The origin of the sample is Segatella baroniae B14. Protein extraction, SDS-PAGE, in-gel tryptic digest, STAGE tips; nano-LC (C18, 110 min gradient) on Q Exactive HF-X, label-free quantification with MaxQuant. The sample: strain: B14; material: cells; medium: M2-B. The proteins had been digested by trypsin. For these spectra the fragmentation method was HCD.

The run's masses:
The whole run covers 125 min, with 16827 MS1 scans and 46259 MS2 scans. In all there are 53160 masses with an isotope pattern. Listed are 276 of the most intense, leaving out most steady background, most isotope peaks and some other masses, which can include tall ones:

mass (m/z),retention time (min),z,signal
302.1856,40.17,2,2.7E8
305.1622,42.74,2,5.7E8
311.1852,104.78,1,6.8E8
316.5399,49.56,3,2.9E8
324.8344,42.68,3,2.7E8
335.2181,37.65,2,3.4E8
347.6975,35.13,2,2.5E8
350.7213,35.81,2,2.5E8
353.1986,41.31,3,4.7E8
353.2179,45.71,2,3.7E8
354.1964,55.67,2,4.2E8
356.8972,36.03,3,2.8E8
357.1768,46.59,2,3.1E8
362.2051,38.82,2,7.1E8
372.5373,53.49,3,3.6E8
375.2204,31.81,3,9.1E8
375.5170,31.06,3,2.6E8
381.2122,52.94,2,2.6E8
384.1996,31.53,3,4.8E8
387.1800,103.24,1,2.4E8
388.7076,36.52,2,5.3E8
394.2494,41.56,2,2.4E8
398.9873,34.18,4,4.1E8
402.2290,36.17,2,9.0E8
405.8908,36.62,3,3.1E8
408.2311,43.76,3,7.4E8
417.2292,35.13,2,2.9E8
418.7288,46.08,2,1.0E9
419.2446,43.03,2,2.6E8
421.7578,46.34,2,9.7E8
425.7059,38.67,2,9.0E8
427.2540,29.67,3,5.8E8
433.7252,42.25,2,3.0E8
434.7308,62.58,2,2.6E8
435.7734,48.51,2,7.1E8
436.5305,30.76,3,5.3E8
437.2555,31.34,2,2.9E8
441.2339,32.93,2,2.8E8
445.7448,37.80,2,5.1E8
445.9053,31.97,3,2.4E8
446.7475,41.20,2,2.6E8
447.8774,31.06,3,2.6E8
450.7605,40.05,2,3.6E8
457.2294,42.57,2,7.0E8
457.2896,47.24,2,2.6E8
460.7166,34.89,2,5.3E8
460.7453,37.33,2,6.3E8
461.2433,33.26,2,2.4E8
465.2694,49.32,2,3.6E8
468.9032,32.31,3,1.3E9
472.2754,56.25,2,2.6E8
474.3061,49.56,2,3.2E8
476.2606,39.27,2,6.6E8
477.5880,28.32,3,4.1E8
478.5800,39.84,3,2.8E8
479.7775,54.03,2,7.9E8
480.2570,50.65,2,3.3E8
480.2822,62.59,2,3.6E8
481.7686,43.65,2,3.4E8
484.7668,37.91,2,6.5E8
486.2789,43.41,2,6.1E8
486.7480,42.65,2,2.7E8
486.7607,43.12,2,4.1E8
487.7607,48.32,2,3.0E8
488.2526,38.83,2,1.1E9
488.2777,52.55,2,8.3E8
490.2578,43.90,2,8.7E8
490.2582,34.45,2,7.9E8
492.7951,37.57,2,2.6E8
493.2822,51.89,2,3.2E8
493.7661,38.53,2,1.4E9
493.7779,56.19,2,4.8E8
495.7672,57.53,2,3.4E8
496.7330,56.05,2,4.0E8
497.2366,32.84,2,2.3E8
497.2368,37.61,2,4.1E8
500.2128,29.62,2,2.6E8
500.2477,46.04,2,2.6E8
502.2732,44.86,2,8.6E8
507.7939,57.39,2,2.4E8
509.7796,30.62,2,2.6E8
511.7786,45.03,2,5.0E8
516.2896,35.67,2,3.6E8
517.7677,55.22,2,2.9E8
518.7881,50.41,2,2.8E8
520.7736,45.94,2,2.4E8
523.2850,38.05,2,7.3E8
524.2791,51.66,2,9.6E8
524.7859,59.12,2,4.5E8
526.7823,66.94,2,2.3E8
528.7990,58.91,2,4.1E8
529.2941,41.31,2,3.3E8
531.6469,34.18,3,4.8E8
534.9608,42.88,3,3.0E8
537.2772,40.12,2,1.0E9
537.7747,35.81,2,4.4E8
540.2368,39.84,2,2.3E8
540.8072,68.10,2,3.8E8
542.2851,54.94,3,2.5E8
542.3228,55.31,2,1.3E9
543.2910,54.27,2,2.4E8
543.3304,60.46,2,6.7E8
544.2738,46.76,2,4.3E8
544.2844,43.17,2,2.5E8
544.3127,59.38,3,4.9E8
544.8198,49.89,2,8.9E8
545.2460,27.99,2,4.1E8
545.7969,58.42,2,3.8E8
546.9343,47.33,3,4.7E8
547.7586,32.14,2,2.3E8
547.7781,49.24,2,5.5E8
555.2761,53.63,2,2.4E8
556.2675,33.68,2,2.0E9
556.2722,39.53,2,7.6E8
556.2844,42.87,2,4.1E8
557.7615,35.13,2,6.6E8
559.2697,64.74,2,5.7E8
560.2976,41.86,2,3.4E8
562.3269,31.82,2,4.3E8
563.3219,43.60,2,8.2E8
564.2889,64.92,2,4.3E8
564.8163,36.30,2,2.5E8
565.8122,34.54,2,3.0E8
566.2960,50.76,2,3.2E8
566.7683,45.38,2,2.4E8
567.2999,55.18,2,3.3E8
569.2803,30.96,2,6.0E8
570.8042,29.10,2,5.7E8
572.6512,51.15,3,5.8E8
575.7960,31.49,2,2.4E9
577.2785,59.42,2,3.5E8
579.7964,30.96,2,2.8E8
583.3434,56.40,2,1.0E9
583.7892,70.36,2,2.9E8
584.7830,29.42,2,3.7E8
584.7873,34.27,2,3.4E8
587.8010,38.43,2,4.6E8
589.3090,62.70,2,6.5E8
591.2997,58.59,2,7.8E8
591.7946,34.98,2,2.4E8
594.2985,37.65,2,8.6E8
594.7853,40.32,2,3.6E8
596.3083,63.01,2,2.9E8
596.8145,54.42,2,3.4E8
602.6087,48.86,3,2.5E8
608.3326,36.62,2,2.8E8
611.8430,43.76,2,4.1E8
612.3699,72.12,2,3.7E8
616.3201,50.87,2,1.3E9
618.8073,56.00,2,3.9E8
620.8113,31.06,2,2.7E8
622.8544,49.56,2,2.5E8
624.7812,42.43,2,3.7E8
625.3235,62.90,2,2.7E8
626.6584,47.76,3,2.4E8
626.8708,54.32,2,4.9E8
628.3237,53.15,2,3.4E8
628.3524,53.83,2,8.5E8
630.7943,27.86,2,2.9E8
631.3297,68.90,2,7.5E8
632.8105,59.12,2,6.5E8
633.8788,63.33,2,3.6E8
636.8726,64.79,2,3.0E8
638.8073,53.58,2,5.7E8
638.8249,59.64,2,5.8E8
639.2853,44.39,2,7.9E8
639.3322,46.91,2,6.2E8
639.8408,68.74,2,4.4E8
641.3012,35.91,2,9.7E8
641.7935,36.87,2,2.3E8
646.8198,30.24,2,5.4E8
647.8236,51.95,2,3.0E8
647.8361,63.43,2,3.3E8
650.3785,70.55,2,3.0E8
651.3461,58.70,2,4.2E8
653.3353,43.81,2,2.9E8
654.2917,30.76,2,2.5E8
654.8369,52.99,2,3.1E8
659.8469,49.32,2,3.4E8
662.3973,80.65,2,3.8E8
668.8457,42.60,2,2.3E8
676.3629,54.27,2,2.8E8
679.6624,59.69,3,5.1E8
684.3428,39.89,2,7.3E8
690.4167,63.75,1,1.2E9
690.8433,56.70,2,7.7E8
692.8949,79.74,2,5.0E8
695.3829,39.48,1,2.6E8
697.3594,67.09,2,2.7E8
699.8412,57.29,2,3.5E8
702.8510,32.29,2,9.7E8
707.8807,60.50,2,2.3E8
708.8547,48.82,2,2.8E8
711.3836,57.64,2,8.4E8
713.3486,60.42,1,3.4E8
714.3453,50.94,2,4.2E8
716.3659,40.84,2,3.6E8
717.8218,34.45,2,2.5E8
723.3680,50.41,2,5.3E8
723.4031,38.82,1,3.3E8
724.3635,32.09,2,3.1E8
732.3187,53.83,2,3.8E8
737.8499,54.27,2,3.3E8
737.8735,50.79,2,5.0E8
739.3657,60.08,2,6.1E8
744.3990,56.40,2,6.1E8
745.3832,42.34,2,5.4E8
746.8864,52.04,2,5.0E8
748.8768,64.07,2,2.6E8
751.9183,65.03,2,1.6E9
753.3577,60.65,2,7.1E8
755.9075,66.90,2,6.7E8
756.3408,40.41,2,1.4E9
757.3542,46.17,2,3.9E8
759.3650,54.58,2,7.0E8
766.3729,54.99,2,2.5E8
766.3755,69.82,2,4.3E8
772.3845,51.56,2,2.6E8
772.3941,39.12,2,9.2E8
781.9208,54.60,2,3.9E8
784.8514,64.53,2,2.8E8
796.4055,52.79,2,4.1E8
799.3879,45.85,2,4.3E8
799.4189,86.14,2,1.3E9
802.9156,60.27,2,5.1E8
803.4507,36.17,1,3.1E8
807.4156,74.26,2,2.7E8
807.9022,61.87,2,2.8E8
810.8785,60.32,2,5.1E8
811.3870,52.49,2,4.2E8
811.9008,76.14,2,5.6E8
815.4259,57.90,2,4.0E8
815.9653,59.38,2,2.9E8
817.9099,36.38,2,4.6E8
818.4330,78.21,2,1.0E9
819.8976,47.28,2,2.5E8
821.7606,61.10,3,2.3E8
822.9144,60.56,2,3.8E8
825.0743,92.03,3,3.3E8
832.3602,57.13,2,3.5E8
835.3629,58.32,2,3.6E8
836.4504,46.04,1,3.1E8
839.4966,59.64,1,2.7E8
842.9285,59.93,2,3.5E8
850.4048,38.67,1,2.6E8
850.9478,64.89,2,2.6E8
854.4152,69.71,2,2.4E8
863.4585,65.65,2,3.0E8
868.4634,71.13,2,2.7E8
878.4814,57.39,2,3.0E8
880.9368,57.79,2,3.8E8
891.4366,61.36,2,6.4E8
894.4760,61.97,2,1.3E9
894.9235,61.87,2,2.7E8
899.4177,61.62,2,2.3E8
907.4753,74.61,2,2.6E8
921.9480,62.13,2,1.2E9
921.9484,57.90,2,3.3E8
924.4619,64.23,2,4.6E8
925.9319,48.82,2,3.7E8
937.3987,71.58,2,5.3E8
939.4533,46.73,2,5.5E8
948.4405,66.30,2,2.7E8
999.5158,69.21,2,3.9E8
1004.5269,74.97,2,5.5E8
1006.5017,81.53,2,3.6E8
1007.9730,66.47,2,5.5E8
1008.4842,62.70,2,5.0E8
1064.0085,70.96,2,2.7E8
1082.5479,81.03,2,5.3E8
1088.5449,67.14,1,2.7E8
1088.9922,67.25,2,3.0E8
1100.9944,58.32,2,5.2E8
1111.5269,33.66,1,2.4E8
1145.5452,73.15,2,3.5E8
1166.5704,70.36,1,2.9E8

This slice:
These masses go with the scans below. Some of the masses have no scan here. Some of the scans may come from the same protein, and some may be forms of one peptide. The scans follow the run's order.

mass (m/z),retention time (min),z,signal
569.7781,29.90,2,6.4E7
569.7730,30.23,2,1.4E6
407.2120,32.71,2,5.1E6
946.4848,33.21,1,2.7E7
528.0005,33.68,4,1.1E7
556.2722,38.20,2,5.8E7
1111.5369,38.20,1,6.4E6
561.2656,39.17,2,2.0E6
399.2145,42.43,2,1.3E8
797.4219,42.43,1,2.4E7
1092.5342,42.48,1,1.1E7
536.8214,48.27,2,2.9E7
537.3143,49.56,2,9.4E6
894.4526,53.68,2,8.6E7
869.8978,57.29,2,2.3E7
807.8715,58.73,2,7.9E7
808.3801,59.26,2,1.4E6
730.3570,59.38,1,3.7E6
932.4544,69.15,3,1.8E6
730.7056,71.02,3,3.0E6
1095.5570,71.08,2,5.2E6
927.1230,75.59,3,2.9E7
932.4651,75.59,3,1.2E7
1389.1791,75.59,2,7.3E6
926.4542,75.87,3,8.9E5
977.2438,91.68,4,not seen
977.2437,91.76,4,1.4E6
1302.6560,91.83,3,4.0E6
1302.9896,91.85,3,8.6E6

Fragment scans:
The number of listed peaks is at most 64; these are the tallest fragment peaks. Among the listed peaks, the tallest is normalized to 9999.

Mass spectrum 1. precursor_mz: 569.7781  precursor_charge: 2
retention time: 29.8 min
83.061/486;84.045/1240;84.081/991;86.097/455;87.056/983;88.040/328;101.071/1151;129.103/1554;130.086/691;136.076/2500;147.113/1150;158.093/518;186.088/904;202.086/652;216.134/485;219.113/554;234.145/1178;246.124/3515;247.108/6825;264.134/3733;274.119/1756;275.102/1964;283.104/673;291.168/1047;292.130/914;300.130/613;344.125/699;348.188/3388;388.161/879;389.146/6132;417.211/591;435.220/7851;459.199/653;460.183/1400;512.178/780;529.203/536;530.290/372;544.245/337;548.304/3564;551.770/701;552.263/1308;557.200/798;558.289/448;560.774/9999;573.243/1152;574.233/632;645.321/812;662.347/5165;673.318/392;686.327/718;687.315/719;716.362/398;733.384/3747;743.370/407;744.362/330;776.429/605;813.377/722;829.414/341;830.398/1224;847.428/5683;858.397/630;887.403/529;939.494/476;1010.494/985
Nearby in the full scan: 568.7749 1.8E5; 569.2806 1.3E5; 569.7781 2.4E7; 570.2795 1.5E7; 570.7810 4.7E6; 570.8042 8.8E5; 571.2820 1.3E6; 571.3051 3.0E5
Candidates, best first: {"QYNANISGGSK": 0.99}
Annotation: 84.045 is immonium Q-NH3 | 84.081 is immonium K-NH3 | 86.097 is immonium L/I | 87.056 is immonium N | 101.071 is a1 | 129.103 is y1-H2O | 130.086 is y1-NH3 | 136.076 is immonium Y | 147.113 is y1 | 158.093 is internal-NA-CO | 186.088 is internal-NA | 216.134 is y2-H2O | 234.145 is y2 | 264.134 is a2 | 274.119 is b2-H2O | 275.102 is b2-NH3 | 291.168 is y3 | 292.130 is b2 | 300.130 is internal-NAN | 348.188 is y4 | 388.161 is b3-H2O | 389.146 is b3-NH3 | 417.211 is y5-H2O | 435.220 is y5 | 459.199 is b4-H2O | 460.183 is b4-NH3 | 530.290 is y6-H2O | 548.304 is y6 | 560.774 is prec-H2O 2+ | 573.243 is b5-H2O | 645.321 is y7-NH3 | 662.347 is y7 | 686.327 is b6-H2O | 687.315 is b6-NH3 | 716.362 is y8-NH3 | 733.384 is y8 | 829.414 is y9-H2O | 830.398 is y9-NH3 | 847.428 is y9 | 887.403 is b9-H2O | 1010.494 is y10

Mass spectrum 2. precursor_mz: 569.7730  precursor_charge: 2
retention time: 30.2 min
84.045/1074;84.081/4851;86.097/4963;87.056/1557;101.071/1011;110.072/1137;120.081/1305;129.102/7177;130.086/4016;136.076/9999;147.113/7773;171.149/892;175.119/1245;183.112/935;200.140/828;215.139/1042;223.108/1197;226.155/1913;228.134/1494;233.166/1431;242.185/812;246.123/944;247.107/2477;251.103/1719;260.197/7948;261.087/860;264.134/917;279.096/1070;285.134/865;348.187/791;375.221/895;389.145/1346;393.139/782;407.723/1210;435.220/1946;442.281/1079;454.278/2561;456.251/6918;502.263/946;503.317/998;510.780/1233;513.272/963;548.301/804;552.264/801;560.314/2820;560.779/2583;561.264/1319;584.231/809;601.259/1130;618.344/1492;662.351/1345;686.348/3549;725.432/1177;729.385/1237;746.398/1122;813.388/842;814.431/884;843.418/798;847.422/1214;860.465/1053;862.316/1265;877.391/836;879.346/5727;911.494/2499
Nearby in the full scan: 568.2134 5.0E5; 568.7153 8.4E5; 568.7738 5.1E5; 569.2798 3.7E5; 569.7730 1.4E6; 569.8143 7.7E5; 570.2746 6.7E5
The same precursor as scan 1 and at about the same time. Shared peaks include that scan's y1, y4, y5, y6, y7 and y9.
Candidates, best first: {"QYNANISGGSK": 0.90}
Annotation: 84.045 is immonium Q-NH3 | 84.081 is immonium K-NH3 | 86.097 is immonium L/I | 87.056 is immonium N | 101.071 is a1 | 129.102 is y1-H2O | 130.086 is y1-NH3 | 136.076 is immonium Y | 147.113 is y1 | 264.134 is a2 | 348.187 is y4 | 389.145 is b3-NH3 | 435.220 is y5 | 548.301 is y6 | 560.779 is prec-H2O 2+ | 561.264 is prec-NH3 2+ | 662.351 is y7 | 847.422 is y9

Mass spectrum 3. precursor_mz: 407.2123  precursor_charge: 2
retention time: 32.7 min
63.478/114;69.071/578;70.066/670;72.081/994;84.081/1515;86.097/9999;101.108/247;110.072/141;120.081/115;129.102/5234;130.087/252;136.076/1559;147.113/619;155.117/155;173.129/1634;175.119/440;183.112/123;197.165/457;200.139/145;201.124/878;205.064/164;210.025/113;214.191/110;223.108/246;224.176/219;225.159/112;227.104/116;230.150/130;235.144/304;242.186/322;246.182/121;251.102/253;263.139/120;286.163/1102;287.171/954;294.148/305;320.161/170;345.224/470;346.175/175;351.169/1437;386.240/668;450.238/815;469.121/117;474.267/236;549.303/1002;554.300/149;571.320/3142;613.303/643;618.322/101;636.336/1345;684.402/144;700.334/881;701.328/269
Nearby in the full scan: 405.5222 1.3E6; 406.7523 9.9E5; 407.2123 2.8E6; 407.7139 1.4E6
Candidates, best first: {"ISYVGM(ox)K": 0.99}
Annotation: 72.081 is immonium V | 84.081 is immonium K-NH3 | 86.097 is immonium L/I | 101.108 is immonium K | 129.102 is y1-H2O | 130.087 is y1-NH3 | 136.076 is immonium Y | 147.113 is y1 | 173.129 is a2 | 183.112 is b2-H2O | 201.124 is b2 | 205.064 is internal-GM(ox) | 223.108 is internal-SY-CO | 230.150 is y2-CH4SO | 235.144 is internal-YV-CO | 251.102 is internal-SY | 263.139 is internal-YV | 287.171 is y3-CH4SO | 294.148 is y2 | 320.161 is internal-YVG | 346.175 is b3-H2O | 351.169 is y3 | 386.240 is y4-CH4SO | 450.238 is y4 | 549.303 is y5-CH4SO | 613.303 is y5 | 636.336 is y6-CH4SO | 700.334 is y6

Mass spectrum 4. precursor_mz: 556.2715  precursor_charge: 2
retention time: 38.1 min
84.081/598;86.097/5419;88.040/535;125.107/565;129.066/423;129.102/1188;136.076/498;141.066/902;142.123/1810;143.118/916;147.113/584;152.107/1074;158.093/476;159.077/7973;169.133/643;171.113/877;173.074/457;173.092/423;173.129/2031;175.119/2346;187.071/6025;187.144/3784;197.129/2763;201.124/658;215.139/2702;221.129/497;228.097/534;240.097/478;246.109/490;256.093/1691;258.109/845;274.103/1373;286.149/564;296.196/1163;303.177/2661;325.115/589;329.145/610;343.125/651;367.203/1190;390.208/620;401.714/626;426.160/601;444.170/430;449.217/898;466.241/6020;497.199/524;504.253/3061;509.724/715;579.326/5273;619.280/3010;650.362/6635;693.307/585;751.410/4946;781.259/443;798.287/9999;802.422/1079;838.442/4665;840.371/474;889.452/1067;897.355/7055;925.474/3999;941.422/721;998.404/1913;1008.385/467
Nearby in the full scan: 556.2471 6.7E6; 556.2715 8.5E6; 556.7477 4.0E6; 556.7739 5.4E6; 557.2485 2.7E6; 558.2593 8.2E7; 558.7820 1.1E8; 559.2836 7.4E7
Candidates, best first: {"DASSTAIYGAR": 0.99}
Annotation: 86.097 is immonium L/I | 88.040 is a1 | 129.066 is internal-GA | 136.076 is immonium Y | 158.093 is y1-NH3 | 159.077 is a2 | 173.092 is internal-TA | 175.119 is y1 | 187.071 is b2 | 246.109 is a3 | 256.093 is b3-H2O | 274.103 is b3 | 286.149 is y3-NH3 | 303.177 is y3 | 343.125 is b4-H2O | 367.203 is y7-H2O 2+ | 444.170 is b5-H2O | 449.217 is y4-NH3 | 466.241 is y4 | 579.326 is y5 | 650.362 is y6 | 751.410 is y7 | 838.442 is y8 | 925.474 is y9

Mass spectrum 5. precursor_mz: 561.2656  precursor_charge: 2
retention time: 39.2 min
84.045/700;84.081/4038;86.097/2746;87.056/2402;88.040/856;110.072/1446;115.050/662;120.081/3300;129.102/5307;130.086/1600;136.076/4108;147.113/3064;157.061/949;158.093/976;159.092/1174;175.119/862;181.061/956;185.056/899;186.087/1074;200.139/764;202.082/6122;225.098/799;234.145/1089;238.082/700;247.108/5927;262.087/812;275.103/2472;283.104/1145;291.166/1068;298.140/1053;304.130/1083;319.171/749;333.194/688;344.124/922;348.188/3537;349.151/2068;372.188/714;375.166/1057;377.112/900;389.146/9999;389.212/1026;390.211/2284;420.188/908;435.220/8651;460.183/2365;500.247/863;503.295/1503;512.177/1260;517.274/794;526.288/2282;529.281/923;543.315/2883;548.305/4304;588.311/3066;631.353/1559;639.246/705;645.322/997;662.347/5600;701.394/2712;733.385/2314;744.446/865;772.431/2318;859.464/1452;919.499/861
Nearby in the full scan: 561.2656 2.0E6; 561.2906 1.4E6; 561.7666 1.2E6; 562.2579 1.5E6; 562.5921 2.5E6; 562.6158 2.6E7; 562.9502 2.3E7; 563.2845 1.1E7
Relative to scan 2, this peptide measures about 17.01 Da lighter. The peaks in common include scan 2's y1, y4, y5, y6 and y7.
Candidates, best first: {"(pyro)-QYNANISGGSK": 0.99}
Annotation: 84.045 is a1 | 84.081 is immonium K-NH3 | 86.097 is immonium L/I | 87.056 is immonium N | 115.050 is internal-GG | 129.102 is y1-H2O | 130.086 is y1-NH3 | 136.076 is immonium Y | 147.113 is y1 | 158.093 is internal-NA-CO | 186.087 is internal-NA | 234.145 is y2 | 247.108 is a2 | 275.103 is b2 | 291.166 is y3 | 348.188 is y4 | 372.188 is internal-NISG | 389.146 is b3 | 435.220 is y5 | 460.183 is b4 | 548.305 is y6 | 645.322 is y7-NH3 | 662.347 is y7 | 733.385 is y8
Probably mixed in: SNFALAQNQK, 2+, precursor 560.79. Ions: 202.082 is b2 | 349.151 is b3 | 389.212 is y3 | 420.188 is b4 | 517.274 is y4 | 588.311 is y5 | 701.394 is y6 | 772.431 is y7 | 919.499 is y8

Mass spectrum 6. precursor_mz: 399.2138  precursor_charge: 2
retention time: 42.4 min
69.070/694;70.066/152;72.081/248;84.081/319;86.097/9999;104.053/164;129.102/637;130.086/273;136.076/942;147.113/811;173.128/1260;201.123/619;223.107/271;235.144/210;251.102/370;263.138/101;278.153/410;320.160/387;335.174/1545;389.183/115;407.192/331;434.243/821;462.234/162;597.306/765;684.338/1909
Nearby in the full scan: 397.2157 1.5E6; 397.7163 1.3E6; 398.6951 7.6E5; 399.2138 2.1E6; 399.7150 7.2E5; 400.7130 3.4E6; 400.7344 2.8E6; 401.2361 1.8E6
Against scan 3, this peptide measures about 16.00 Da lighter. The peaks in common include that scan's b2 and y1. Moved by the same mass: scan 3's y2 to 278.153, y3 to 335.174, y4 to 434.243, y5 to 597.306, y6 to 684.338.
Candidates, best first: {"ISYVGMK": 0.99}
Annotation: 72.081 is immonium V | 84.081 is immonium K-NH3 | 86.097 is immonium L/I | 104.053 is immonium M | 129.102 is y1-H2O | 130.086 is y1-NH3 | 136.076 is immonium Y | 147.113 is y1 | 173.128 is a2 | 201.123 is b2 | 223.107 is internal-SY-CO | 235.144 is internal-YV-CO | 251.102 is internal-SY | 263.138 is internal-YV | 278.153 is y2 | 320.160 is internal-YVG | 335.174 is y3 | 407.192 is internal-SYVG | 434.243 is y4 | 597.306 is y5 | 684.338 is y6

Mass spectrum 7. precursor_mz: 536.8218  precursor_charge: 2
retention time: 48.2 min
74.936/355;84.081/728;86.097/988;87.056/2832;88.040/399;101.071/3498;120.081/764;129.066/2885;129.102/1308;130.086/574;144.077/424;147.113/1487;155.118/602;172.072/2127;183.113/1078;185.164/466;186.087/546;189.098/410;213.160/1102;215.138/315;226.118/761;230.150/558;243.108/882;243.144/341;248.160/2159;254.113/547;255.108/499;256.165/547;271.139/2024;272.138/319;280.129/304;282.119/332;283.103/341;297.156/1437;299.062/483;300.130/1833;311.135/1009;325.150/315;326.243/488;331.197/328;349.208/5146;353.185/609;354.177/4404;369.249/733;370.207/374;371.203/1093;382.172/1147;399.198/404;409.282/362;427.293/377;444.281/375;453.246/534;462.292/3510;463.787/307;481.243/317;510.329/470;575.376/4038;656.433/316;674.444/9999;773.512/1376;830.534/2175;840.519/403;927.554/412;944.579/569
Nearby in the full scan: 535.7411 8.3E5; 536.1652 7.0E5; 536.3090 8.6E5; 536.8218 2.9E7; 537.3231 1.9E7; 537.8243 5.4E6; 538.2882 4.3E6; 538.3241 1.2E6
Candidates, best first: {"GANGVVIITTK": 0.50, "GANGVVLITTK": 0.50}
Leucine and isoleucine cannot be told apart here.
Annotation for the leading candidate: 84.081 is immonium K-NH3 | 86.097 is immonium L/I | 87.056 is immonium N | 101.071 is a2 | 129.066 is b2 | 129.102 is y1-H2O | 130.086 is y1-NH3 | 144.077 is internal-NG-CO | 147.113 is y1 | 172.072 is internal-NG | 185.164 is internal-VI-CO | 186.087 is internal-AN | 213.160 is internal-VI | 215.138 is internal-IT | 230.150 is y2-H2O | 243.108 is b3 | 248.160 is y2 | 256.165 is internal-GVV | 271.139 is internal-NGV | 282.119 is b4-H2O | 283.103 is b4-NH3 | 300.130 is b4 | 326.243 is internal-VII | 331.197 is y3-H2O | 349.208 is y3 | 369.249 is internal-GVVI | 370.207 is internal-NGVV | 371.203 is a5 | 382.172 is b5-NH3 | 399.198 is b5 | 427.293 is internal-VIIT | 444.281 is y4-H2O | 462.292 is y4 | 463.787 is y9-H2O 2+ | 481.243 is b6-NH3 | 575.376 is y5 | 656.433 is y6-H2O | 674.444 is y6 | 773.512 is y7 | 830.534 is y8 | 927.554 is y9-NH3 | 944.579 is y9

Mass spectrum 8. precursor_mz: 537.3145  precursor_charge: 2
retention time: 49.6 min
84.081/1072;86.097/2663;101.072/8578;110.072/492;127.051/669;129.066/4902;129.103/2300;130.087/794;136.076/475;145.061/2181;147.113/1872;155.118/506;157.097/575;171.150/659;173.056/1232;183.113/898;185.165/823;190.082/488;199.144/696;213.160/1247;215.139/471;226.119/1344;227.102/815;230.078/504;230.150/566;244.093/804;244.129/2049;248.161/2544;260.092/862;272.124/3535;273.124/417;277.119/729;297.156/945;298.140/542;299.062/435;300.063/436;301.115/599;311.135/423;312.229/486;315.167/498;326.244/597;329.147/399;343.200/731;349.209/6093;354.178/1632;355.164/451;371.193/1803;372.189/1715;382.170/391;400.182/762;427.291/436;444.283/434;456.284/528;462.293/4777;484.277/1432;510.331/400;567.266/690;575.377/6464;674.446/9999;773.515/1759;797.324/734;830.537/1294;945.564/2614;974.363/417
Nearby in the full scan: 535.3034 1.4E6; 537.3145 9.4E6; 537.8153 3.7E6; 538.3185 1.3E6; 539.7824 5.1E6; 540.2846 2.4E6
Candidates, best first: {"GAN(deam)GVVIITTK": 0.70, "GAN(deam)GVVLITTK": 0.30}
Leucine and isoleucine cannot be told apart here.
Annotation for the leading candidate: 84.081 is immonium K-NH3 | 86.097 is immonium L/I | 101.072 is a2 | 129.066 is b2 | 129.103 is y1-H2O | 130.087 is y1-NH3 | 145.061 is internal-N(deam)G-CO | 147.113 is y1 | 157.097 is internal-GV | 171.150 is internal-VV-CO | 173.056 is internal-N(deam)G | 185.165 is internal-VI-CO | 199.144 is internal-VV | 213.160 is internal-VI | 215.139 is internal-IT | 230.150 is y2-H2O | 244.093 is b3 | 248.161 is y2 | 272.124 is internal-N(deam)GV | 301.115 is b4 | 312.229 is internal-VVI | 326.244 is internal-VII | 349.209 is y3 | 371.193 is internal-N(deam)GVV | 372.189 is a5 | 382.170 is b5-H2O | 400.182 is b5 | 427.291 is internal-VIIT | 444.283 is y4-H2O | 462.293 is y4 | 575.377 is y5 | 674.446 is y6 | 773.515 is y7 | 830.537 is y8 | 945.564 is y9

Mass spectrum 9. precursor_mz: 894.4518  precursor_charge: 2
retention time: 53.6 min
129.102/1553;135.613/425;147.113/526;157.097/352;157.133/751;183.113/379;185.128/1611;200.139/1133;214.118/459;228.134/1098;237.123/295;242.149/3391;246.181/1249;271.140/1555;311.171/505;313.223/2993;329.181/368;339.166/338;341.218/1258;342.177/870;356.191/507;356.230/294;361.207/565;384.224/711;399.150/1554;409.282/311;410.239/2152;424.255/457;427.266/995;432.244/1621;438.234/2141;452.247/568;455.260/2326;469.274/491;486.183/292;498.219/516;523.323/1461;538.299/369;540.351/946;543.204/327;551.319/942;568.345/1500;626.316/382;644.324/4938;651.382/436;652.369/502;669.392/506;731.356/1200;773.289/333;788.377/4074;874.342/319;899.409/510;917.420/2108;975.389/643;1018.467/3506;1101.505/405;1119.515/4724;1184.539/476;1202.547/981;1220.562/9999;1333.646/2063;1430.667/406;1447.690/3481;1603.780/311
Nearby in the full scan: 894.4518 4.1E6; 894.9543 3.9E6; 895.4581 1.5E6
Candidates, best first: {"LAGVNITTTEGSPDADVK": 0.99}
Annotation: 129.102 is y1-H2O | 147.113 is y1 | 157.097 is internal-GV | 157.133 is a2 | 185.128 is b2 | 200.139 is internal-NI-CO | 214.118 is internal-VN | 228.134 is internal-NI | 242.149 is b3 | 246.181 is y2 | 271.140 is internal-GVN | 311.171 is internal-NIT-H2O | 313.223 is a4 | 329.181 is internal-NIT | 341.218 is b4 | 342.177 is internal-AGVN | 361.207 is y3 | 384.224 is internal-GVNI | 399.150 is internal-PDAD | 427.266 is a5 | 432.244 is y4 | 438.234 is b5-NH3 | 455.260 is b5 | 498.219 is internal-PDADV | 540.351 is a6 | 551.319 is b6-NH3 | 568.345 is b6 | 626.316 is y6-H2O | 644.324 is y6 | 651.382 is b7-H2O | 652.369 is b7-NH3 | 669.392 is b7 | 731.356 is y7 | 788.377 is y8 | 899.409 is y9-H2O | 917.420 is y9 | 1018.467 is y10 | 1101.505 is y11-H2O | 1119.515 is y11 | 1202.547 is y12-H2O | 1220.562 is y12 | 1333.646 is y13 | 1430.667 is y14-NH3 | 1447.690 is y14 | 1603.780 is y16

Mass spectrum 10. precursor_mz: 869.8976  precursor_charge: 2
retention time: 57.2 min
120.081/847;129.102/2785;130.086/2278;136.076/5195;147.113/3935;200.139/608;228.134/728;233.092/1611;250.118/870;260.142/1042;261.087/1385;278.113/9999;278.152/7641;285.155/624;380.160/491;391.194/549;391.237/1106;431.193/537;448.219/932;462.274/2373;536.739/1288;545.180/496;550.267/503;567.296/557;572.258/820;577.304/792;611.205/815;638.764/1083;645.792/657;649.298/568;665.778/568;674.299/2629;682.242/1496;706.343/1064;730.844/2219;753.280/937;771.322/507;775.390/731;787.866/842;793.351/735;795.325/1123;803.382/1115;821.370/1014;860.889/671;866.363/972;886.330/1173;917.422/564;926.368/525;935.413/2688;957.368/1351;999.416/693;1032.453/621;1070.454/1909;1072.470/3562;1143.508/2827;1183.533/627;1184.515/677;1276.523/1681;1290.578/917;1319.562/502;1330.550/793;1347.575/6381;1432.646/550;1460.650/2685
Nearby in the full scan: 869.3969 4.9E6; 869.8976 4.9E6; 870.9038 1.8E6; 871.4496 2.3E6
Candidates, best first: {"YNIGFAHNDEDAIMK as its M+1 isotope": 0.99}
Annotation: 120.081 is immonium F | 129.102 is y1-H2O | 130.086 is y1-NH3 | 136.076 is immonium Y | 147.113 is y1 | 200.139 is internal-NI-CO | 228.134 is internal-NI | 250.118 is a2 | 260.142 is y2-H2O | 261.087 is b2-NH3 | 278.113 is b2 | 278.152 is y2 | 285.155 is internal-NIG | 391.194 is b3 | 391.237 is y3 | 431.193 is b4-NH3 | 448.219 is b4 | 462.274 is y4 | 536.739 is y9 2+ | 572.258 is y10 2+ | 577.304 is y5 | 638.764 is b11 2+ | 645.792 is y11 2+ | 649.298 is b6-NH3 | 674.299 is y12 2+ | 706.343 is y6 | 730.844 is y13 2+ | 775.390 is a7 | 787.866 is y14 2+ | 803.382 is b7 | 821.370 is y7 | 860.889 is prec-NH3 2+ | 917.422 is b8 | 935.413 is y8 | 1032.453 is b9 | 1072.470 is y9 | 1143.508 is y10 | 1276.523 is b11 | 1290.578 is y11 | 1432.646 is a13 | 1460.650 is b13

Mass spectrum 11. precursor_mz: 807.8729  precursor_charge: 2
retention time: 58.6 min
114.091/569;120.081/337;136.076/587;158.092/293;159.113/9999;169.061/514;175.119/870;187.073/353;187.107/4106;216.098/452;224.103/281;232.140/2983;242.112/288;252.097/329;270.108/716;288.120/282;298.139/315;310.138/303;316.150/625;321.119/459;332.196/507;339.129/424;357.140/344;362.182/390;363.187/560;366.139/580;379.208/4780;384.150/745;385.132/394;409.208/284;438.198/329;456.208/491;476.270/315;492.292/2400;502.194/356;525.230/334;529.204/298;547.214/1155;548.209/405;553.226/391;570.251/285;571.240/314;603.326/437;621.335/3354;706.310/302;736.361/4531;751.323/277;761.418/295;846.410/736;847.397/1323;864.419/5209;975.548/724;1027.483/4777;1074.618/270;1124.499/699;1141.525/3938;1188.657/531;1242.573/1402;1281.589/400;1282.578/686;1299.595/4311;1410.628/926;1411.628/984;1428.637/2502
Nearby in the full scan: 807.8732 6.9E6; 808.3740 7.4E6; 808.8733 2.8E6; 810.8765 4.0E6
Candidates, best first: {"SVEGTNYQDEIFGR": 0.99}
Annotation: 120.081 is immonium F | 136.076 is immonium Y | 158.092 is y1-NH3 | 159.113 is a2 | 175.119 is y1 | 187.107 is b2 | 216.098 is internal-TN | 232.140 is y2 | 270.108 is internal-EGT-H2O | 288.120 is internal-EGT | 298.139 is b3-H2O | 316.150 is b3 | 362.182 is y3-NH3 | 379.208 is y3 | 456.208 is b5-H2O | 492.292 is y4 | 570.251 is b6-H2O | 571.240 is b6-NH3 | 603.326 is y5-H2O | 621.335 is y5 | 706.310 is y12-NH3 2+ | 736.361 is y6 | 751.323 is b7 | 846.410 is y7-H2O | 847.397 is y7-NH3 | 864.419 is y7 | 1027.483 is y8 | 1124.499 is y9-NH3 | 1141.525 is y9 | 1242.573 is y10 | 1281.589 is y11-H2O | 1282.578 is y11-NH3 | 1299.595 is y11 | 1410.628 is y12-H2O | 1411.628 is y12-H2O iso1 | 1428.637 is y12
Probably mixed in: EPTVNVTIQNTISAK, 2+, precursor 807.94. Ions: 761.418 is y7 | 975.548 is y9 | 1074.618 is y10 | 1188.657 is y11

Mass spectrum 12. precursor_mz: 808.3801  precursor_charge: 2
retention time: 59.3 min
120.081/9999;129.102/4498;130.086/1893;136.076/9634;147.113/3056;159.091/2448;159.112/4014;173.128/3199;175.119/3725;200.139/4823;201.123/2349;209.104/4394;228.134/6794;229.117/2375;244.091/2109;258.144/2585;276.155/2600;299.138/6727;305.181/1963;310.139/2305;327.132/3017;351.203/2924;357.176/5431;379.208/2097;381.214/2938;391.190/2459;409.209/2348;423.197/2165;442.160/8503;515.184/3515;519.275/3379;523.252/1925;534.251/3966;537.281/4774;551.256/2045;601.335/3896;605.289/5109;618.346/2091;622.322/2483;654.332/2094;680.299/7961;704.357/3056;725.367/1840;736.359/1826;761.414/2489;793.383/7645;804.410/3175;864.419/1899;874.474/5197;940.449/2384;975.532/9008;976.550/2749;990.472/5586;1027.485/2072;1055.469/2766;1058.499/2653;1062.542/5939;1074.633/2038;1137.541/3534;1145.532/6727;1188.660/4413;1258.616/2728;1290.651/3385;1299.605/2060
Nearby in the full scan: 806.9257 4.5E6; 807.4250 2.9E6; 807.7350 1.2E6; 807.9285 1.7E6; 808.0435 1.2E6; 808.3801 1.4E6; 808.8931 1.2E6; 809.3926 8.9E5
Candidates, best first: {"SVEGTNYQDEIFGR as its M+1 isotope": 0.75, "anything else": 0.25}
Annotation: 120.081 is immonium F | 136.076 is immonium Y | 159.112 is a2 | 175.119 is y1 | 379.208 is y3 | 736.359 is y6 | 864.419 is y7 | 1027.485 is y8 | 1299.605 is y11

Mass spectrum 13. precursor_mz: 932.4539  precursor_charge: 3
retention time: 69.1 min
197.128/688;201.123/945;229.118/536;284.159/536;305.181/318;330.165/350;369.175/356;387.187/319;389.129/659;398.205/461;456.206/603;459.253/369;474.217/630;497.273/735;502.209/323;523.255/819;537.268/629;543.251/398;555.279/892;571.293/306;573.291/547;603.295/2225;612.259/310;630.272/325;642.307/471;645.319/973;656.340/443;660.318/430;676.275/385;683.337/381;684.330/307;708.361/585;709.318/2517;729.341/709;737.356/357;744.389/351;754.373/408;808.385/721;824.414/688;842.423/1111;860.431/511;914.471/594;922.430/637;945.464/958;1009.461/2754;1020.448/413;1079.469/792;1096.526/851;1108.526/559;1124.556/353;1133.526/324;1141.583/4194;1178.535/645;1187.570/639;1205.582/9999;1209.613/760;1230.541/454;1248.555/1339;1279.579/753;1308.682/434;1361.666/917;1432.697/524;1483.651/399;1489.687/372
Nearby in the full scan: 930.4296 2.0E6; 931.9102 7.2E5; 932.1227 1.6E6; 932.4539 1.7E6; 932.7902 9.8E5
Candidates, best first: {"DLTGSVSSISADDIAGVPVSNVGEAM(ox)TGK as its M+2 isotope": 0.99}
Annotation: 197.128 is internal-VP | 201.123 is a2 | 229.118 is b2 | 284.159 is internal-PVS | 305.181 is y3 | 330.165 is b3 | 369.175 is b4-H2O | 387.187 is b4 | 389.129 is internal-SADD | 398.205 is internal-PVSN | 456.206 is b5-H2O | 459.253 is y5-CH4SO | 474.217 is b5 | 497.273 is internal-PVSNV | 523.255 is y5 | 555.279 is b6-H2O | 571.293 is y12-CH4SO 2+ | 573.291 is b6 | 603.295 is y12 2+ | 642.307 is b7-H2O | 645.319 is y7-CH4SO | 660.318 is b7 | 709.318 is y7 | 729.341 is b8-H2O | 744.389 is y8-CH4SO | 808.385 is y8 | 842.423 is b9-H2O | 860.431 is b9 | 922.430 is y9 | 945.464 is y10-CH4SO | 1009.461 is y10 | 1108.526 is y11 | 1133.526 is b12 | 1141.583 is y12-CH4SO | 1187.570 is y12-H2O | 1205.582 is y12 | 1230.541 is b13-H2O | 1248.555 is b13 | 1489.687 is b16

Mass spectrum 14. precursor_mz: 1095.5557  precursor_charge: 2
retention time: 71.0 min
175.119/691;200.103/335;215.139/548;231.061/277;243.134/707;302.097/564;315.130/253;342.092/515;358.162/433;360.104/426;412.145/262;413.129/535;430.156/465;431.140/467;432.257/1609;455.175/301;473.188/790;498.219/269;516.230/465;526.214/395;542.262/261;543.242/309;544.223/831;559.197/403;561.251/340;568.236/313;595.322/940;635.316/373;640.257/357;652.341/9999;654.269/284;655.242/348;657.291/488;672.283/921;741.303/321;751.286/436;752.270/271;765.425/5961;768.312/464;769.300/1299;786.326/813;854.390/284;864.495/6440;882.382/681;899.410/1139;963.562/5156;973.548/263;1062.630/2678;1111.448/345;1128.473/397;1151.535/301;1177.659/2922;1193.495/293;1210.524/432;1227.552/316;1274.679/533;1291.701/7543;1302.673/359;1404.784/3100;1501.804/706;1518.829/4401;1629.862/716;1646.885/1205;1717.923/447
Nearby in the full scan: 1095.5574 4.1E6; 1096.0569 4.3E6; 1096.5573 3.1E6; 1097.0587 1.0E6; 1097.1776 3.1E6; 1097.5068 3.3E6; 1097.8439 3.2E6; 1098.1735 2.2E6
Candidates, best first: {"LEDDAQNLNDVVVIGYGTVR": 0.99}
Annotation: 175.119 is y1 | 200.103 is internal-AQ | 215.139 is a2 | 231.061 is internal-DD | 243.134 is b2 | 302.097 is internal-DDA | 315.130 is internal-DAQ | 342.092 is internal-EDD-H2O | 358.162 is b3 | 360.104 is internal-EDD | 430.156 is internal-DDAQ | 431.140 is internal-EDDA | 432.257 is y4 | 455.175 is b4-H2O | 473.188 is b4 | 516.230 is a5 | 526.214 is b5-H2O | 544.223 is b5 | 595.322 is y5 | 635.316 is y6-NH3 | 652.341 is y6 | 654.269 is b6-H2O | 672.283 is b6 | 765.425 is y7 | 768.312 is b7-H2O | 769.300 is b7-NH3 | 786.326 is b7 | 864.495 is y8 | 882.382 is b8-NH3 | 899.410 is b8 | 963.562 is y9 | 1062.630 is y10 | 1111.448 is b10-NH3 | 1128.473 is b10 | 1177.659 is y11 | 1210.524 is b11-NH3 | 1227.552 is b11 | 1274.679 is y12-NH3 | 1291.701 is y12 | 1404.784 is y13 | 1501.804 is y14-NH3 | 1518.829 is y14 | 1629.862 is y15-NH3 | 1646.885 is y15 | 1717.923 is y16

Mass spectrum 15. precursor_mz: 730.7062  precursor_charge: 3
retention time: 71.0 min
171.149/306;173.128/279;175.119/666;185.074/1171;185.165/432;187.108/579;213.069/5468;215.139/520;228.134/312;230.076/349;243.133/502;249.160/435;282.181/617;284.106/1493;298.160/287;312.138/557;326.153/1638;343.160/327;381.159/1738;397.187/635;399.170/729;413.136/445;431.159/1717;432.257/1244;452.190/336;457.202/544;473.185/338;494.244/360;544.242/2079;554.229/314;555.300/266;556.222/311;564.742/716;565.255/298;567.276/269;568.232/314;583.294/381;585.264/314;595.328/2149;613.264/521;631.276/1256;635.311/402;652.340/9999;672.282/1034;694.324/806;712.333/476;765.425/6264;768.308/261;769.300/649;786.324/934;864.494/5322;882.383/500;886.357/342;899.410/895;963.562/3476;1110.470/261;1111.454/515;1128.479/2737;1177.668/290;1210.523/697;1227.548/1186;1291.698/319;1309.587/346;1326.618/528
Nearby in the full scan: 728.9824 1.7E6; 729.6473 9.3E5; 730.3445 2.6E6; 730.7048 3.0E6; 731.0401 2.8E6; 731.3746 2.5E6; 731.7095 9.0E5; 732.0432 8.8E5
The same neutral mass as scan 14, in a different charge state and at about the same time. Shared peaks include scan 14's b11, y1, y4, y6, y7, y8, y9 and y12.
Candidates, best first: {"LEDDAQNLNDVVVIGYGTVR": 0.99}
Annotation: 175.119 is y1 | 215.139 is a2 | 228.134 is internal-NL | 230.076 is internal-ND | 243.133 is b2 | 298.160 is y5 2+ | 343.160 is internal-LND | 432.257 is y4 | 457.202 is internal-NLND | 473.185 is b4 | 635.311 is y6-NH3 | 652.340 is y6 | 672.282 is b6 | 765.425 is y7 | 768.308 is b7-H2O | 769.300 is b7-NH3 | 786.324 is b7 | 864.494 is y8 | 882.383 is b8-NH3 | 899.410 is b8 | 963.562 is y9 | 1110.470 is b10-H2O | 1111.454 is b10-NH3 | 1128.479 is b10 | 1210.523 is b11-NH3 | 1227.548 is b11 | 1291.698 is y12 | 1309.587 is b12-NH3 | 1326.618 is b12

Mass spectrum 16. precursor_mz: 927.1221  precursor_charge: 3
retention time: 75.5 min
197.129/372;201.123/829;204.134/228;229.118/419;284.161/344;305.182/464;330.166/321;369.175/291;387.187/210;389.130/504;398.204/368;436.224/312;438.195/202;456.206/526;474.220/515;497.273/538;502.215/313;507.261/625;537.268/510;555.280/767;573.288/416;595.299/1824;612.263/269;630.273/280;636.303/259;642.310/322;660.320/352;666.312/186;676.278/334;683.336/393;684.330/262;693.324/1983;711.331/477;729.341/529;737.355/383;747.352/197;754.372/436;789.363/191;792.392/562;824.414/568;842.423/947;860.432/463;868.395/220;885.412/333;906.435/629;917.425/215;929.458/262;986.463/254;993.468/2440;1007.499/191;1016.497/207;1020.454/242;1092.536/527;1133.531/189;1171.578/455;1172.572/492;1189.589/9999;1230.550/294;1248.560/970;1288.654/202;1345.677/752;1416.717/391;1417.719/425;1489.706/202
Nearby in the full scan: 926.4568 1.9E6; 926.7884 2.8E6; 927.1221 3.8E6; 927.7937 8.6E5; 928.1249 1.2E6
Candidates, best first: {"DLTGSVSSISADDIAGVPVSNVGEAMTGK as its M+2 isotope": 0.99}
Annotation: 197.129 is internal-VP | 201.123 is a2 | 204.134 is y2 | 229.118 is b2 | 284.161 is internal-PVS | 305.182 is y3 | 330.166 is b3 | 369.175 is b4-H2O | 387.187 is b4 | 389.130 is internal-SADD | 398.204 is internal-PVSN | 436.224 is y4 | 456.206 is b5-H2O | 474.220 is b5 | 497.273 is internal-PVSNV | 507.261 is y5 | 555.280 is b6-H2O | 573.288 is b6 | 595.299 is y12 2+ | 636.303 is y6 | 642.310 is b7-H2O | 660.320 is b7 | 693.324 is y7 | 729.341 is b8-H2O | 747.352 is b8 | 792.392 is y8 | 842.423 is b9-H2O | 860.432 is b9 | 906.435 is y9 | 929.458 is b10-H2O | 993.468 is y10 | 1007.499 is y21-NH3 2+ | 1092.536 is y11 | 1133.531 is b12 | 1171.578 is y12-H2O | 1172.572 is y12-NH3 | 1189.589 is y12 | 1230.550 is b13-H2O | 1248.560 is b13 | 1288.654 is y13 | 1345.677 is y14 | 1416.717 is y15 | 1417.719 is y15 iso1 | 1489.706 is b16

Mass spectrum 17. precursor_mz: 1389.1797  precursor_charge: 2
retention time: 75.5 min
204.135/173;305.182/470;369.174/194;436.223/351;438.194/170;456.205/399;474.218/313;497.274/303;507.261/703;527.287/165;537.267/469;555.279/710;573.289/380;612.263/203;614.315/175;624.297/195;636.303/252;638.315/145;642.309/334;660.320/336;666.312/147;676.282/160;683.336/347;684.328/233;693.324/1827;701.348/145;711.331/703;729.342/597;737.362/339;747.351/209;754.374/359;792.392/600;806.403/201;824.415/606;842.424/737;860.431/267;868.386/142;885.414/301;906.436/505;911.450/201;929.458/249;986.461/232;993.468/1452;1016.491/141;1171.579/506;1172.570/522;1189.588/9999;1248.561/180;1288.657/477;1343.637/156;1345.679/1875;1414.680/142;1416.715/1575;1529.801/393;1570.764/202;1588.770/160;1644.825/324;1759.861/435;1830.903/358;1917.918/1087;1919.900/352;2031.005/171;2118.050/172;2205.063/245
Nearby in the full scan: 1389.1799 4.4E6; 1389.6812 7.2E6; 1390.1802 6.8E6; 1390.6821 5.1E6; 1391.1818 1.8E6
Candidates, best first: {"DLTGSVSSISADDIAGVPVSNVGEAMTGK": 0.99}
Annotation: 204.135 is y2 | 305.182 is y3 | 369.174 is b4-H2O | 436.223 is y4 | 456.205 is b5-H2O | 474.218 is b5 | 497.274 is internal-PVSNV | 507.261 is y5 | 555.279 is b6-H2O | 573.289 is b6 | 636.303 is y6 | 642.309 is b7-H2O | 660.320 is b7 | 693.324 is y7 | 729.342 is b8-H2O | 747.351 is b8 | 792.392 is y8 | 842.424 is b9-H2O | 860.431 is b9 | 906.436 is y9 | 929.458 is b10-H2O | 993.468 is y10 | 1171.579 is y12-H2O | 1172.570 is y12-NH3 | 1189.588 is y12 | 1248.561 is b13 | 1288.657 is y13 | 1343.637 is b14-H2O | 1345.679 is y14 | 1414.680 is b15-H2O | 1416.715 is y15 | 1529.801 is y16 | 1570.764 is b17-H2O | 1588.770 is b17 | 1644.825 is y17 | 1759.861 is y18 | 1830.903 is y19 | 1917.918 is y20 | 2031.005 is y21 | 2118.050 is y22 | 2205.063 is y23

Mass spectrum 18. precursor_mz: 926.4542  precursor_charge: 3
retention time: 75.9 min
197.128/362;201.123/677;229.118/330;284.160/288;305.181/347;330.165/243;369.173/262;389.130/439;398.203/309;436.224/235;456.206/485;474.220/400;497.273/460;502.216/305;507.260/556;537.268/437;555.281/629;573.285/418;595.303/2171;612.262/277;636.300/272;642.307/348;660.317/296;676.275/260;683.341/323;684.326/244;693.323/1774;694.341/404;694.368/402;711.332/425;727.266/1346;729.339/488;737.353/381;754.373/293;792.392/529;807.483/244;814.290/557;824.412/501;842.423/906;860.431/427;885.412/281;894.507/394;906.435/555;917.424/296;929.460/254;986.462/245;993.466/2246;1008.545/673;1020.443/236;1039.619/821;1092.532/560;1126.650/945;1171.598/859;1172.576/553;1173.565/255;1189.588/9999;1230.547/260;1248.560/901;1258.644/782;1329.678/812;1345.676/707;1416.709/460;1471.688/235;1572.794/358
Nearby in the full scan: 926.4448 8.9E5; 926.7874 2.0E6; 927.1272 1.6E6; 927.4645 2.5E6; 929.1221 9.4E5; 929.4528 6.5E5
Same neutral mass as scan 17, in a different charge state and at about the same time. The peaks in common include that scan's y6, y7, y8, y9, y10, y12, y14 and y15.
Candidates, best first: {"DLTGSVSSISADDIAGVPVSNVGEAMTGK": 0.99}
Annotation: 197.128 is internal-VP | 201.123 is a2 | 229.118 is b2 | 284.160 is internal-PVS | 305.181 is y3 | 330.165 is b3 | 369.173 is b4-H2O | 389.130 is internal-SADD | 398.203 is internal-PVSN | 436.224 is y4 | 456.206 is b5-H2O | 474.220 is b5 | 497.273 is internal-PVSNV | 507.260 is y5 | 555.281 is b6-H2O | 573.285 is b6 | 595.303 is y12 2+ | 636.300 is y6 | 642.307 is b7-H2O | 660.317 is b7 | 693.323 is y7 | 729.339 is b8-H2O | 792.392 is y8 | 842.423 is b9-H2O | 860.431 is b9 | 906.435 is y9 | 929.460 is b10-H2O | 993.466 is y10 | 1092.532 is y11 | 1172.576 is y12-NH3 | 1189.588 is y12 | 1230.547 is b13-H2O | 1248.560 is b13 | 1345.676 is y14 | 1416.709 is y15 | 1471.688 is b16-H2O

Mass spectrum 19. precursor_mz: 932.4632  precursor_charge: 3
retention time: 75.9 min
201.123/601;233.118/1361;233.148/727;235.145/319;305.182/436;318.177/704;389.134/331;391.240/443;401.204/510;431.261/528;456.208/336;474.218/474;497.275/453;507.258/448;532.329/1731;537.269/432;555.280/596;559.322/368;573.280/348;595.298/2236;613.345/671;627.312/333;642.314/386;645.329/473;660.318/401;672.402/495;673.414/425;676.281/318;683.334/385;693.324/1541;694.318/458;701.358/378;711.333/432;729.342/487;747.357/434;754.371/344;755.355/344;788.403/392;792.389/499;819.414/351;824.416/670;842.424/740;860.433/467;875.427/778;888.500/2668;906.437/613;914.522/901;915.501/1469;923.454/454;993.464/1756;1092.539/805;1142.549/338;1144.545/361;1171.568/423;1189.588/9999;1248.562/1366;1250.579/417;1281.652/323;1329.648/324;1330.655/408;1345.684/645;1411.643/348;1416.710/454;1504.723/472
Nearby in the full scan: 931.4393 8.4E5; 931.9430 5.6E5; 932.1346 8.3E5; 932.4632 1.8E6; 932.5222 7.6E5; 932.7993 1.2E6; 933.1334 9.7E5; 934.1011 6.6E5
Candidates, best first: {"DLTGSVSSISADDIAGVP(ox)VSNVGEAMTGK as its M+2 isotope": 0.90}
Annotation: 201.123 is a2 | 305.182 is y3 | 456.208 is b5-H2O | 474.218 is b5 | 507.258 is y5 | 555.280 is b6-H2O | 573.280 is b6 | 642.314 is b7-H2O | 660.318 is b7 | 693.324 is y7 | 729.342 is b8-H2O | 747.357 is b8 | 792.389 is y8 | 842.424 is b9-H2O | 860.433 is b9 | 906.437 is y9 | 993.464 is y10 | 1092.539 is y11 | 1248.562 is b13 | 1330.655 is y28-H2O 2+

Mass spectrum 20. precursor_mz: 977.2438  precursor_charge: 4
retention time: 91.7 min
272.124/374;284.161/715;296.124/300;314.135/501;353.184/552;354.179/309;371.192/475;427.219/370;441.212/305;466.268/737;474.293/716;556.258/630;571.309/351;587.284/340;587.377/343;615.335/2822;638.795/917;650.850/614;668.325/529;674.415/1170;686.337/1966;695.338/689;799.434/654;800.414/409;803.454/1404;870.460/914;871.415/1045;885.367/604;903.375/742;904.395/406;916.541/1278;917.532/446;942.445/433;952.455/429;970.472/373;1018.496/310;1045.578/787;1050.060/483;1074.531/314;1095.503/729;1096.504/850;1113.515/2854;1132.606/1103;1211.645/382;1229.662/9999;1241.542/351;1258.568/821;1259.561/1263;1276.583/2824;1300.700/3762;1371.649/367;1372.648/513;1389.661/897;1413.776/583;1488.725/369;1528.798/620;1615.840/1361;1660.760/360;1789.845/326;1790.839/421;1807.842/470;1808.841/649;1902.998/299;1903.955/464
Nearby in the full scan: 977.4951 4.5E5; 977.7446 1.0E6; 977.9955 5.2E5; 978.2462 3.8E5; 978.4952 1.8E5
Candidates, best first: {"GGGSLSQDNSPLYIVDGFPVSSISDIAPSEIESIDVLK": 0.99}
Annotation: 272.124 is internal-VDG | 284.161 is internal-PVS | 296.124 is internal-PSE-H2O | 314.135 is internal-PSE | 354.179 is b5-H2O | 371.192 is internal-PVSS | 427.219 is internal-PSEI | 441.212 is b6-H2O | 474.293 is y4 | 556.258 is internal-PSEIE | 571.309 is internal-PVSSIS | 587.284 is b7 | 587.377 is y5 | 615.335 is y11 2+ | 650.850 is y12 2+ | 674.415 is y6 | 799.434 is y15-H2O 2+ | 803.454 is y7 | 885.367 is b10-H2O | 903.375 is b10 | 916.541 is y8 | 1045.578 is y9 | 1050.060 is y20 2+ | 1095.503 is b12-H2O | 1096.504 is b12-NH3 | 1113.515 is b12 | 1132.606 is y10 | 1211.645 is y11-H2O | 1229.662 is y11 | 1258.568 is b13-H2O | 1259.561 is b13-NH3 | 1276.583 is b13 | 1300.700 is y12 | 1371.649 is b14-H2O | 1372.648 is b14-NH3 | 1389.661 is b14 | 1413.776 is y13 | 1488.725 is b15 | 1528.798 is y14 | 1615.840 is y15 | 1660.760 is b17 | 1789.845 is b18-H2O | 1790.839 is b18-NH3 | 1807.842 is b18 | 1808.841 is b18 iso1 | 1902.998 is y18

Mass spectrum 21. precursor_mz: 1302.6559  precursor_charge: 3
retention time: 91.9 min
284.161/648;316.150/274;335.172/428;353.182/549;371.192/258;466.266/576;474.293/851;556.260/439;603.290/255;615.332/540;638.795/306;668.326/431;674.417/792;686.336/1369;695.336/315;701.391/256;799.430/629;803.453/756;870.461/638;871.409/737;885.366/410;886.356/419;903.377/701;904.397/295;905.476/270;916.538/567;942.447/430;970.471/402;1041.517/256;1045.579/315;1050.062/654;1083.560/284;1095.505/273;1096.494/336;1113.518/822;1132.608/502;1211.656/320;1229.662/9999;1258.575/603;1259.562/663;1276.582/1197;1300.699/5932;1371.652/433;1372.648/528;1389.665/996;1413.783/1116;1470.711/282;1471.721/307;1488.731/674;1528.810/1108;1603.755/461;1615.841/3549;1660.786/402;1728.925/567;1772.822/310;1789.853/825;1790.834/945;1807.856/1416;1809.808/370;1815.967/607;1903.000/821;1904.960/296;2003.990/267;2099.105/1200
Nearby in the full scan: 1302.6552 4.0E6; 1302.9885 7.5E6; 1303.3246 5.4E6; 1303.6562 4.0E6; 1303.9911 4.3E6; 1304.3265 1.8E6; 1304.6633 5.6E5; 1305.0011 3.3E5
The same neutral mass as scan 20, in a different charge state and at about the same time. Shared peaks include scan 20's y11, y11 2+, y12, y13, y14, y15, y18 and y20 2+.
Candidates, best first: {"GGGSLSQDNSPLYIVDGFPVSSISDIAPSEIESIDVLK": 0.99}
Annotation: 284.161 is internal-PVS | 316.150 is internal-ISD | 371.192 is internal-PVSS | 474.293 is y4 | 556.260 is internal-PSEIE | 615.332 is y11 2+ | 701.391 is internal-PLYIVD | 803.453 is y7 | 885.366 is b10-H2O | 886.356 is b10-NH3 | 903.377 is b10 | 916.538 is y8 | 1045.579 is y9 | 1050.062 is y20 2+ | 1095.505 is b12-H2O | 1096.494 is b12-NH3 | 1113.518 is b12 | 1132.608 is y10 | 1211.656 is y11-H2O | 1229.662 is y11 | 1258.575 is b13-H2O | 1259.562 is b13-NH3 | 1276.582 is b13 | 1300.699 is y12 | 1371.652 is b14-H2O | 1372.648 is b14-NH3 | 1389.665 is b14 | 1413.783 is y13 | 1470.711 is b15-H2O | 1471.721 is b15-NH3 | 1488.731 is b15 | 1528.810 is y14 | 1603.755 is b16 | 1615.841 is y15 | 1660.786 is b17 | 1728.925 is y16 | 1789.853 is b18-H2O | 1790.834 is b18-NH3 | 1807.856 is b18 | 1815.967 is y17 | 1903.000 is y18 | 2003.990 is b20 | 2099.105 is y20

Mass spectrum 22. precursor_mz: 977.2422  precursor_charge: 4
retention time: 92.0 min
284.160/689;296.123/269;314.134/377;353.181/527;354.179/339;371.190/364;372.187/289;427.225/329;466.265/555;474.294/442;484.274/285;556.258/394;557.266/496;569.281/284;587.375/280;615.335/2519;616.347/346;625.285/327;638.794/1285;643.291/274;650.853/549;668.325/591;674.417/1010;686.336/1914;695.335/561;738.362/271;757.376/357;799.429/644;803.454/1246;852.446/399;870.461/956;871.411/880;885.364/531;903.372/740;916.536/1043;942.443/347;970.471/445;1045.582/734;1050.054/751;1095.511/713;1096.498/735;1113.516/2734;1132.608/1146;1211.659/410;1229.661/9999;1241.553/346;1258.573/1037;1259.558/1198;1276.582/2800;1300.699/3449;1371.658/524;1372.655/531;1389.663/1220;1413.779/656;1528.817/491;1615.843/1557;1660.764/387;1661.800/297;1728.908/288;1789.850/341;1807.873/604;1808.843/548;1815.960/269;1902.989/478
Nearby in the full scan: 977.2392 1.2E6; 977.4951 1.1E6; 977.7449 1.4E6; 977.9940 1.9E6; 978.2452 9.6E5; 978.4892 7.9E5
The same neutral mass as scan 21, in a different charge state and at about the same time. Recurring here: scan 21's y12, y13, y14, y15, y16, y17, y18 and y20 2+.
Candidates, best first: {"GGGSLSQDNSPLYIVDGFPVSSISDIAPSEIESIDVLK": 0.99}
Annotation: 284.160 is internal-PVS | 296.123 is internal-PSE-H2O | 314.134 is internal-PSE | 354.179 is b5-H2O | 371.190 is internal-PVSS | 372.187 is b5 | 474.294 is y4 | 484.274 is internal-PVSSI | 556.258 is internal-PSEIE | 587.375 is y5 | 615.335 is y11 2+ | 643.291 is internal-PSEIES | 650.853 is y12 2+ | 674.417 is y6 | 799.429 is y15-H2O 2+ | 803.454 is y7 | 885.364 is b10-H2O | 903.372 is b10 | 916.536 is y8 | 1045.582 is y9 | 1050.054 is y20 2+ | 1095.511 is b12-H2O | 1096.498 is b12-NH3 | 1113.516 is b12 | 1132.608 is y10 | 1211.659 is y11-H2O | 1229.661 is y11 | 1258.573 is b13-H2O | 1259.558 is b13-NH3 | 1276.582 is b13 | 1300.699 is y12 | 1371.658 is b14-H2O | 1372.655 is b14-H2O iso1 | 1389.663 is b14 | 1413.779 is y13 | 1528.817 is y14 | 1615.843 is y15 | 1660.764 is b17 | 1728.908 is y16 | 1789.850 is b18-H2O | 1815.960 is y17 | 1902.989 is y18

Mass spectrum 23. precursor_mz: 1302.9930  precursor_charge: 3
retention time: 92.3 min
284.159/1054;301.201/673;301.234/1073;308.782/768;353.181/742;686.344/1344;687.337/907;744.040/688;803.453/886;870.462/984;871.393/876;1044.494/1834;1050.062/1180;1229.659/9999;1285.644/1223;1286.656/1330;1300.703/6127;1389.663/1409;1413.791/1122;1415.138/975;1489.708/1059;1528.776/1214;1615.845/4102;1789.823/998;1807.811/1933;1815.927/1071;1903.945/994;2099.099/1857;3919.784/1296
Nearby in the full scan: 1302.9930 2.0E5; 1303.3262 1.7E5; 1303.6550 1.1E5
Candidates, best first: {"GGGSLSQDNSPLYIVDGFPVSSISDIAPSEIESIDVLK as its M+1 isotope": 0.60, "anything else": 0.40}
Annotation: 284.159 is internal-PVS | 803.453 is y7 | 1050.062 is y20 2+ | 1229.659 is y11 | 1300.703 is y12 | 1389.663 is b14 | 1413.791 is y13 | 1615.845 is y15 | 1789.823 is b18-H2O | 2099.099 is y20

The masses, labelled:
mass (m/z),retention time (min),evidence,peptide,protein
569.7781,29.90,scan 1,QYNANISGGSK,Outer membrane protein (D8DZK0)
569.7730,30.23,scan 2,QYNANISGGSK,Outer membrane protein (D8DZK0)
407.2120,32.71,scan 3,ISYVGM(ox)K,Outer membrane protein (D8DZK0)
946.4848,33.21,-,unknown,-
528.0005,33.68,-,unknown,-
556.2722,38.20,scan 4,DASSTAIYGAR,Outer membrane protein (D8DZK0)
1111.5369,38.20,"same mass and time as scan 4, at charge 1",DASSTAIYGAR,Outer membrane protein (D8DZK0)
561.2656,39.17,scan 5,(pyro)-QYNANISGGSK,Outer membrane protein (D8DZK0)
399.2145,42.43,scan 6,ISYVGMK,Outer membrane protein (D8DZK0)
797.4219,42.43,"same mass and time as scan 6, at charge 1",ISYVGMK,Outer membrane protein (D8DZK0)
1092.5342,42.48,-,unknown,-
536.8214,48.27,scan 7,GANGVVIITTK (I or L uncertain),Outer membrane protein (D8DZK0)
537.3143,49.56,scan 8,GAN(deam)GVVIITTK (I or L uncertain),Outer membrane protein (D8DZK0)
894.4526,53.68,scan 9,LAGVNITTTEGSPDADVK,Outer membrane protein (D8DZK0)
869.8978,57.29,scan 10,YNIGFAHNDEDAIMK as its M+1 isotope,Outer membrane protein (D8DZK0)
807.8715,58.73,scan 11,SVEGTNYQDEIFGR,Outer membrane protein (D8DZK0)
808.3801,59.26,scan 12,SVEGTNYQDEIFGR as its M+1 isotope (uncertain),"Outer membrane protein (D8DZK0), if the peptide is right"
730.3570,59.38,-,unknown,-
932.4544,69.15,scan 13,DLTGSVSSISADDIAGVPVSNVGEAM(ox)TGK as its M+2 isotope,Outer membrane protein (D8DZK0)
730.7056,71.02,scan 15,LEDDAQNLNDVVVIGYGTVR,Outer membrane protein (D8DZK0)
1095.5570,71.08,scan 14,LEDDAQNLNDVVVIGYGTVR,Outer membrane protein (D8DZK0)
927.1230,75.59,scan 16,DLTGSVSSISADDIAGVPVSNVGEAMTGK as its M+2 isotope,Outer membrane protein (D8DZK0)
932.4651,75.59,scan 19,DLTGSVSSISADDIAGVP(ox)VSNVGEAMTGK as its M+2 isotope,Outer membrane protein (D8DZK0)
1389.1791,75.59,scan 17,DLTGSVSSISADDIAGVPVSNVGEAMTGK,Outer membrane protein (D8DZK0)
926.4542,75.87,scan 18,DLTGSVSSISADDIAGVPVSNVGEAMTGK,Outer membrane protein (D8DZK0)
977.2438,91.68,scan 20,GGGSLSQDNSPLYIVDGFPVSSISDIAPSEIESIDVLK,Outer membrane protein (D8DZK0)
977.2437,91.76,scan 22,GGGSLSQDNSPLYIVDGFPVSSISDIAPSEIESIDVLK,Outer membrane protein (D8DZK0)
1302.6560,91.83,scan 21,GGGSLSQDNSPLYIVDGFPVSSISDIAPSEIESIDVLK,Outer membrane protein (D8DZK0)
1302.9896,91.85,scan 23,GGGSLSQDNSPLYIVDGFPVSSISDIAPSEIESIDVLK as its M+1 isotope (uncertain),"Outer membrane protein (D8DZK0), if the peptide is right"

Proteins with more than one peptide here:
- Scans 1, 2, 3, 4, 5, 6, 7, 8, 9, 10, 11, 13, 14, 15, 16, 17, 18, 19, 20, 21 and 22: 10 peptides of Outer membrane protein (PBR_0606, D8DZK0, Segatella baroniae). These scans cover residues 61-67, 83-102, 105-151, 156-215, 270-283, 289-299 and 303-317 of its 1066 residues. Scans 12 and 23 may belong here too.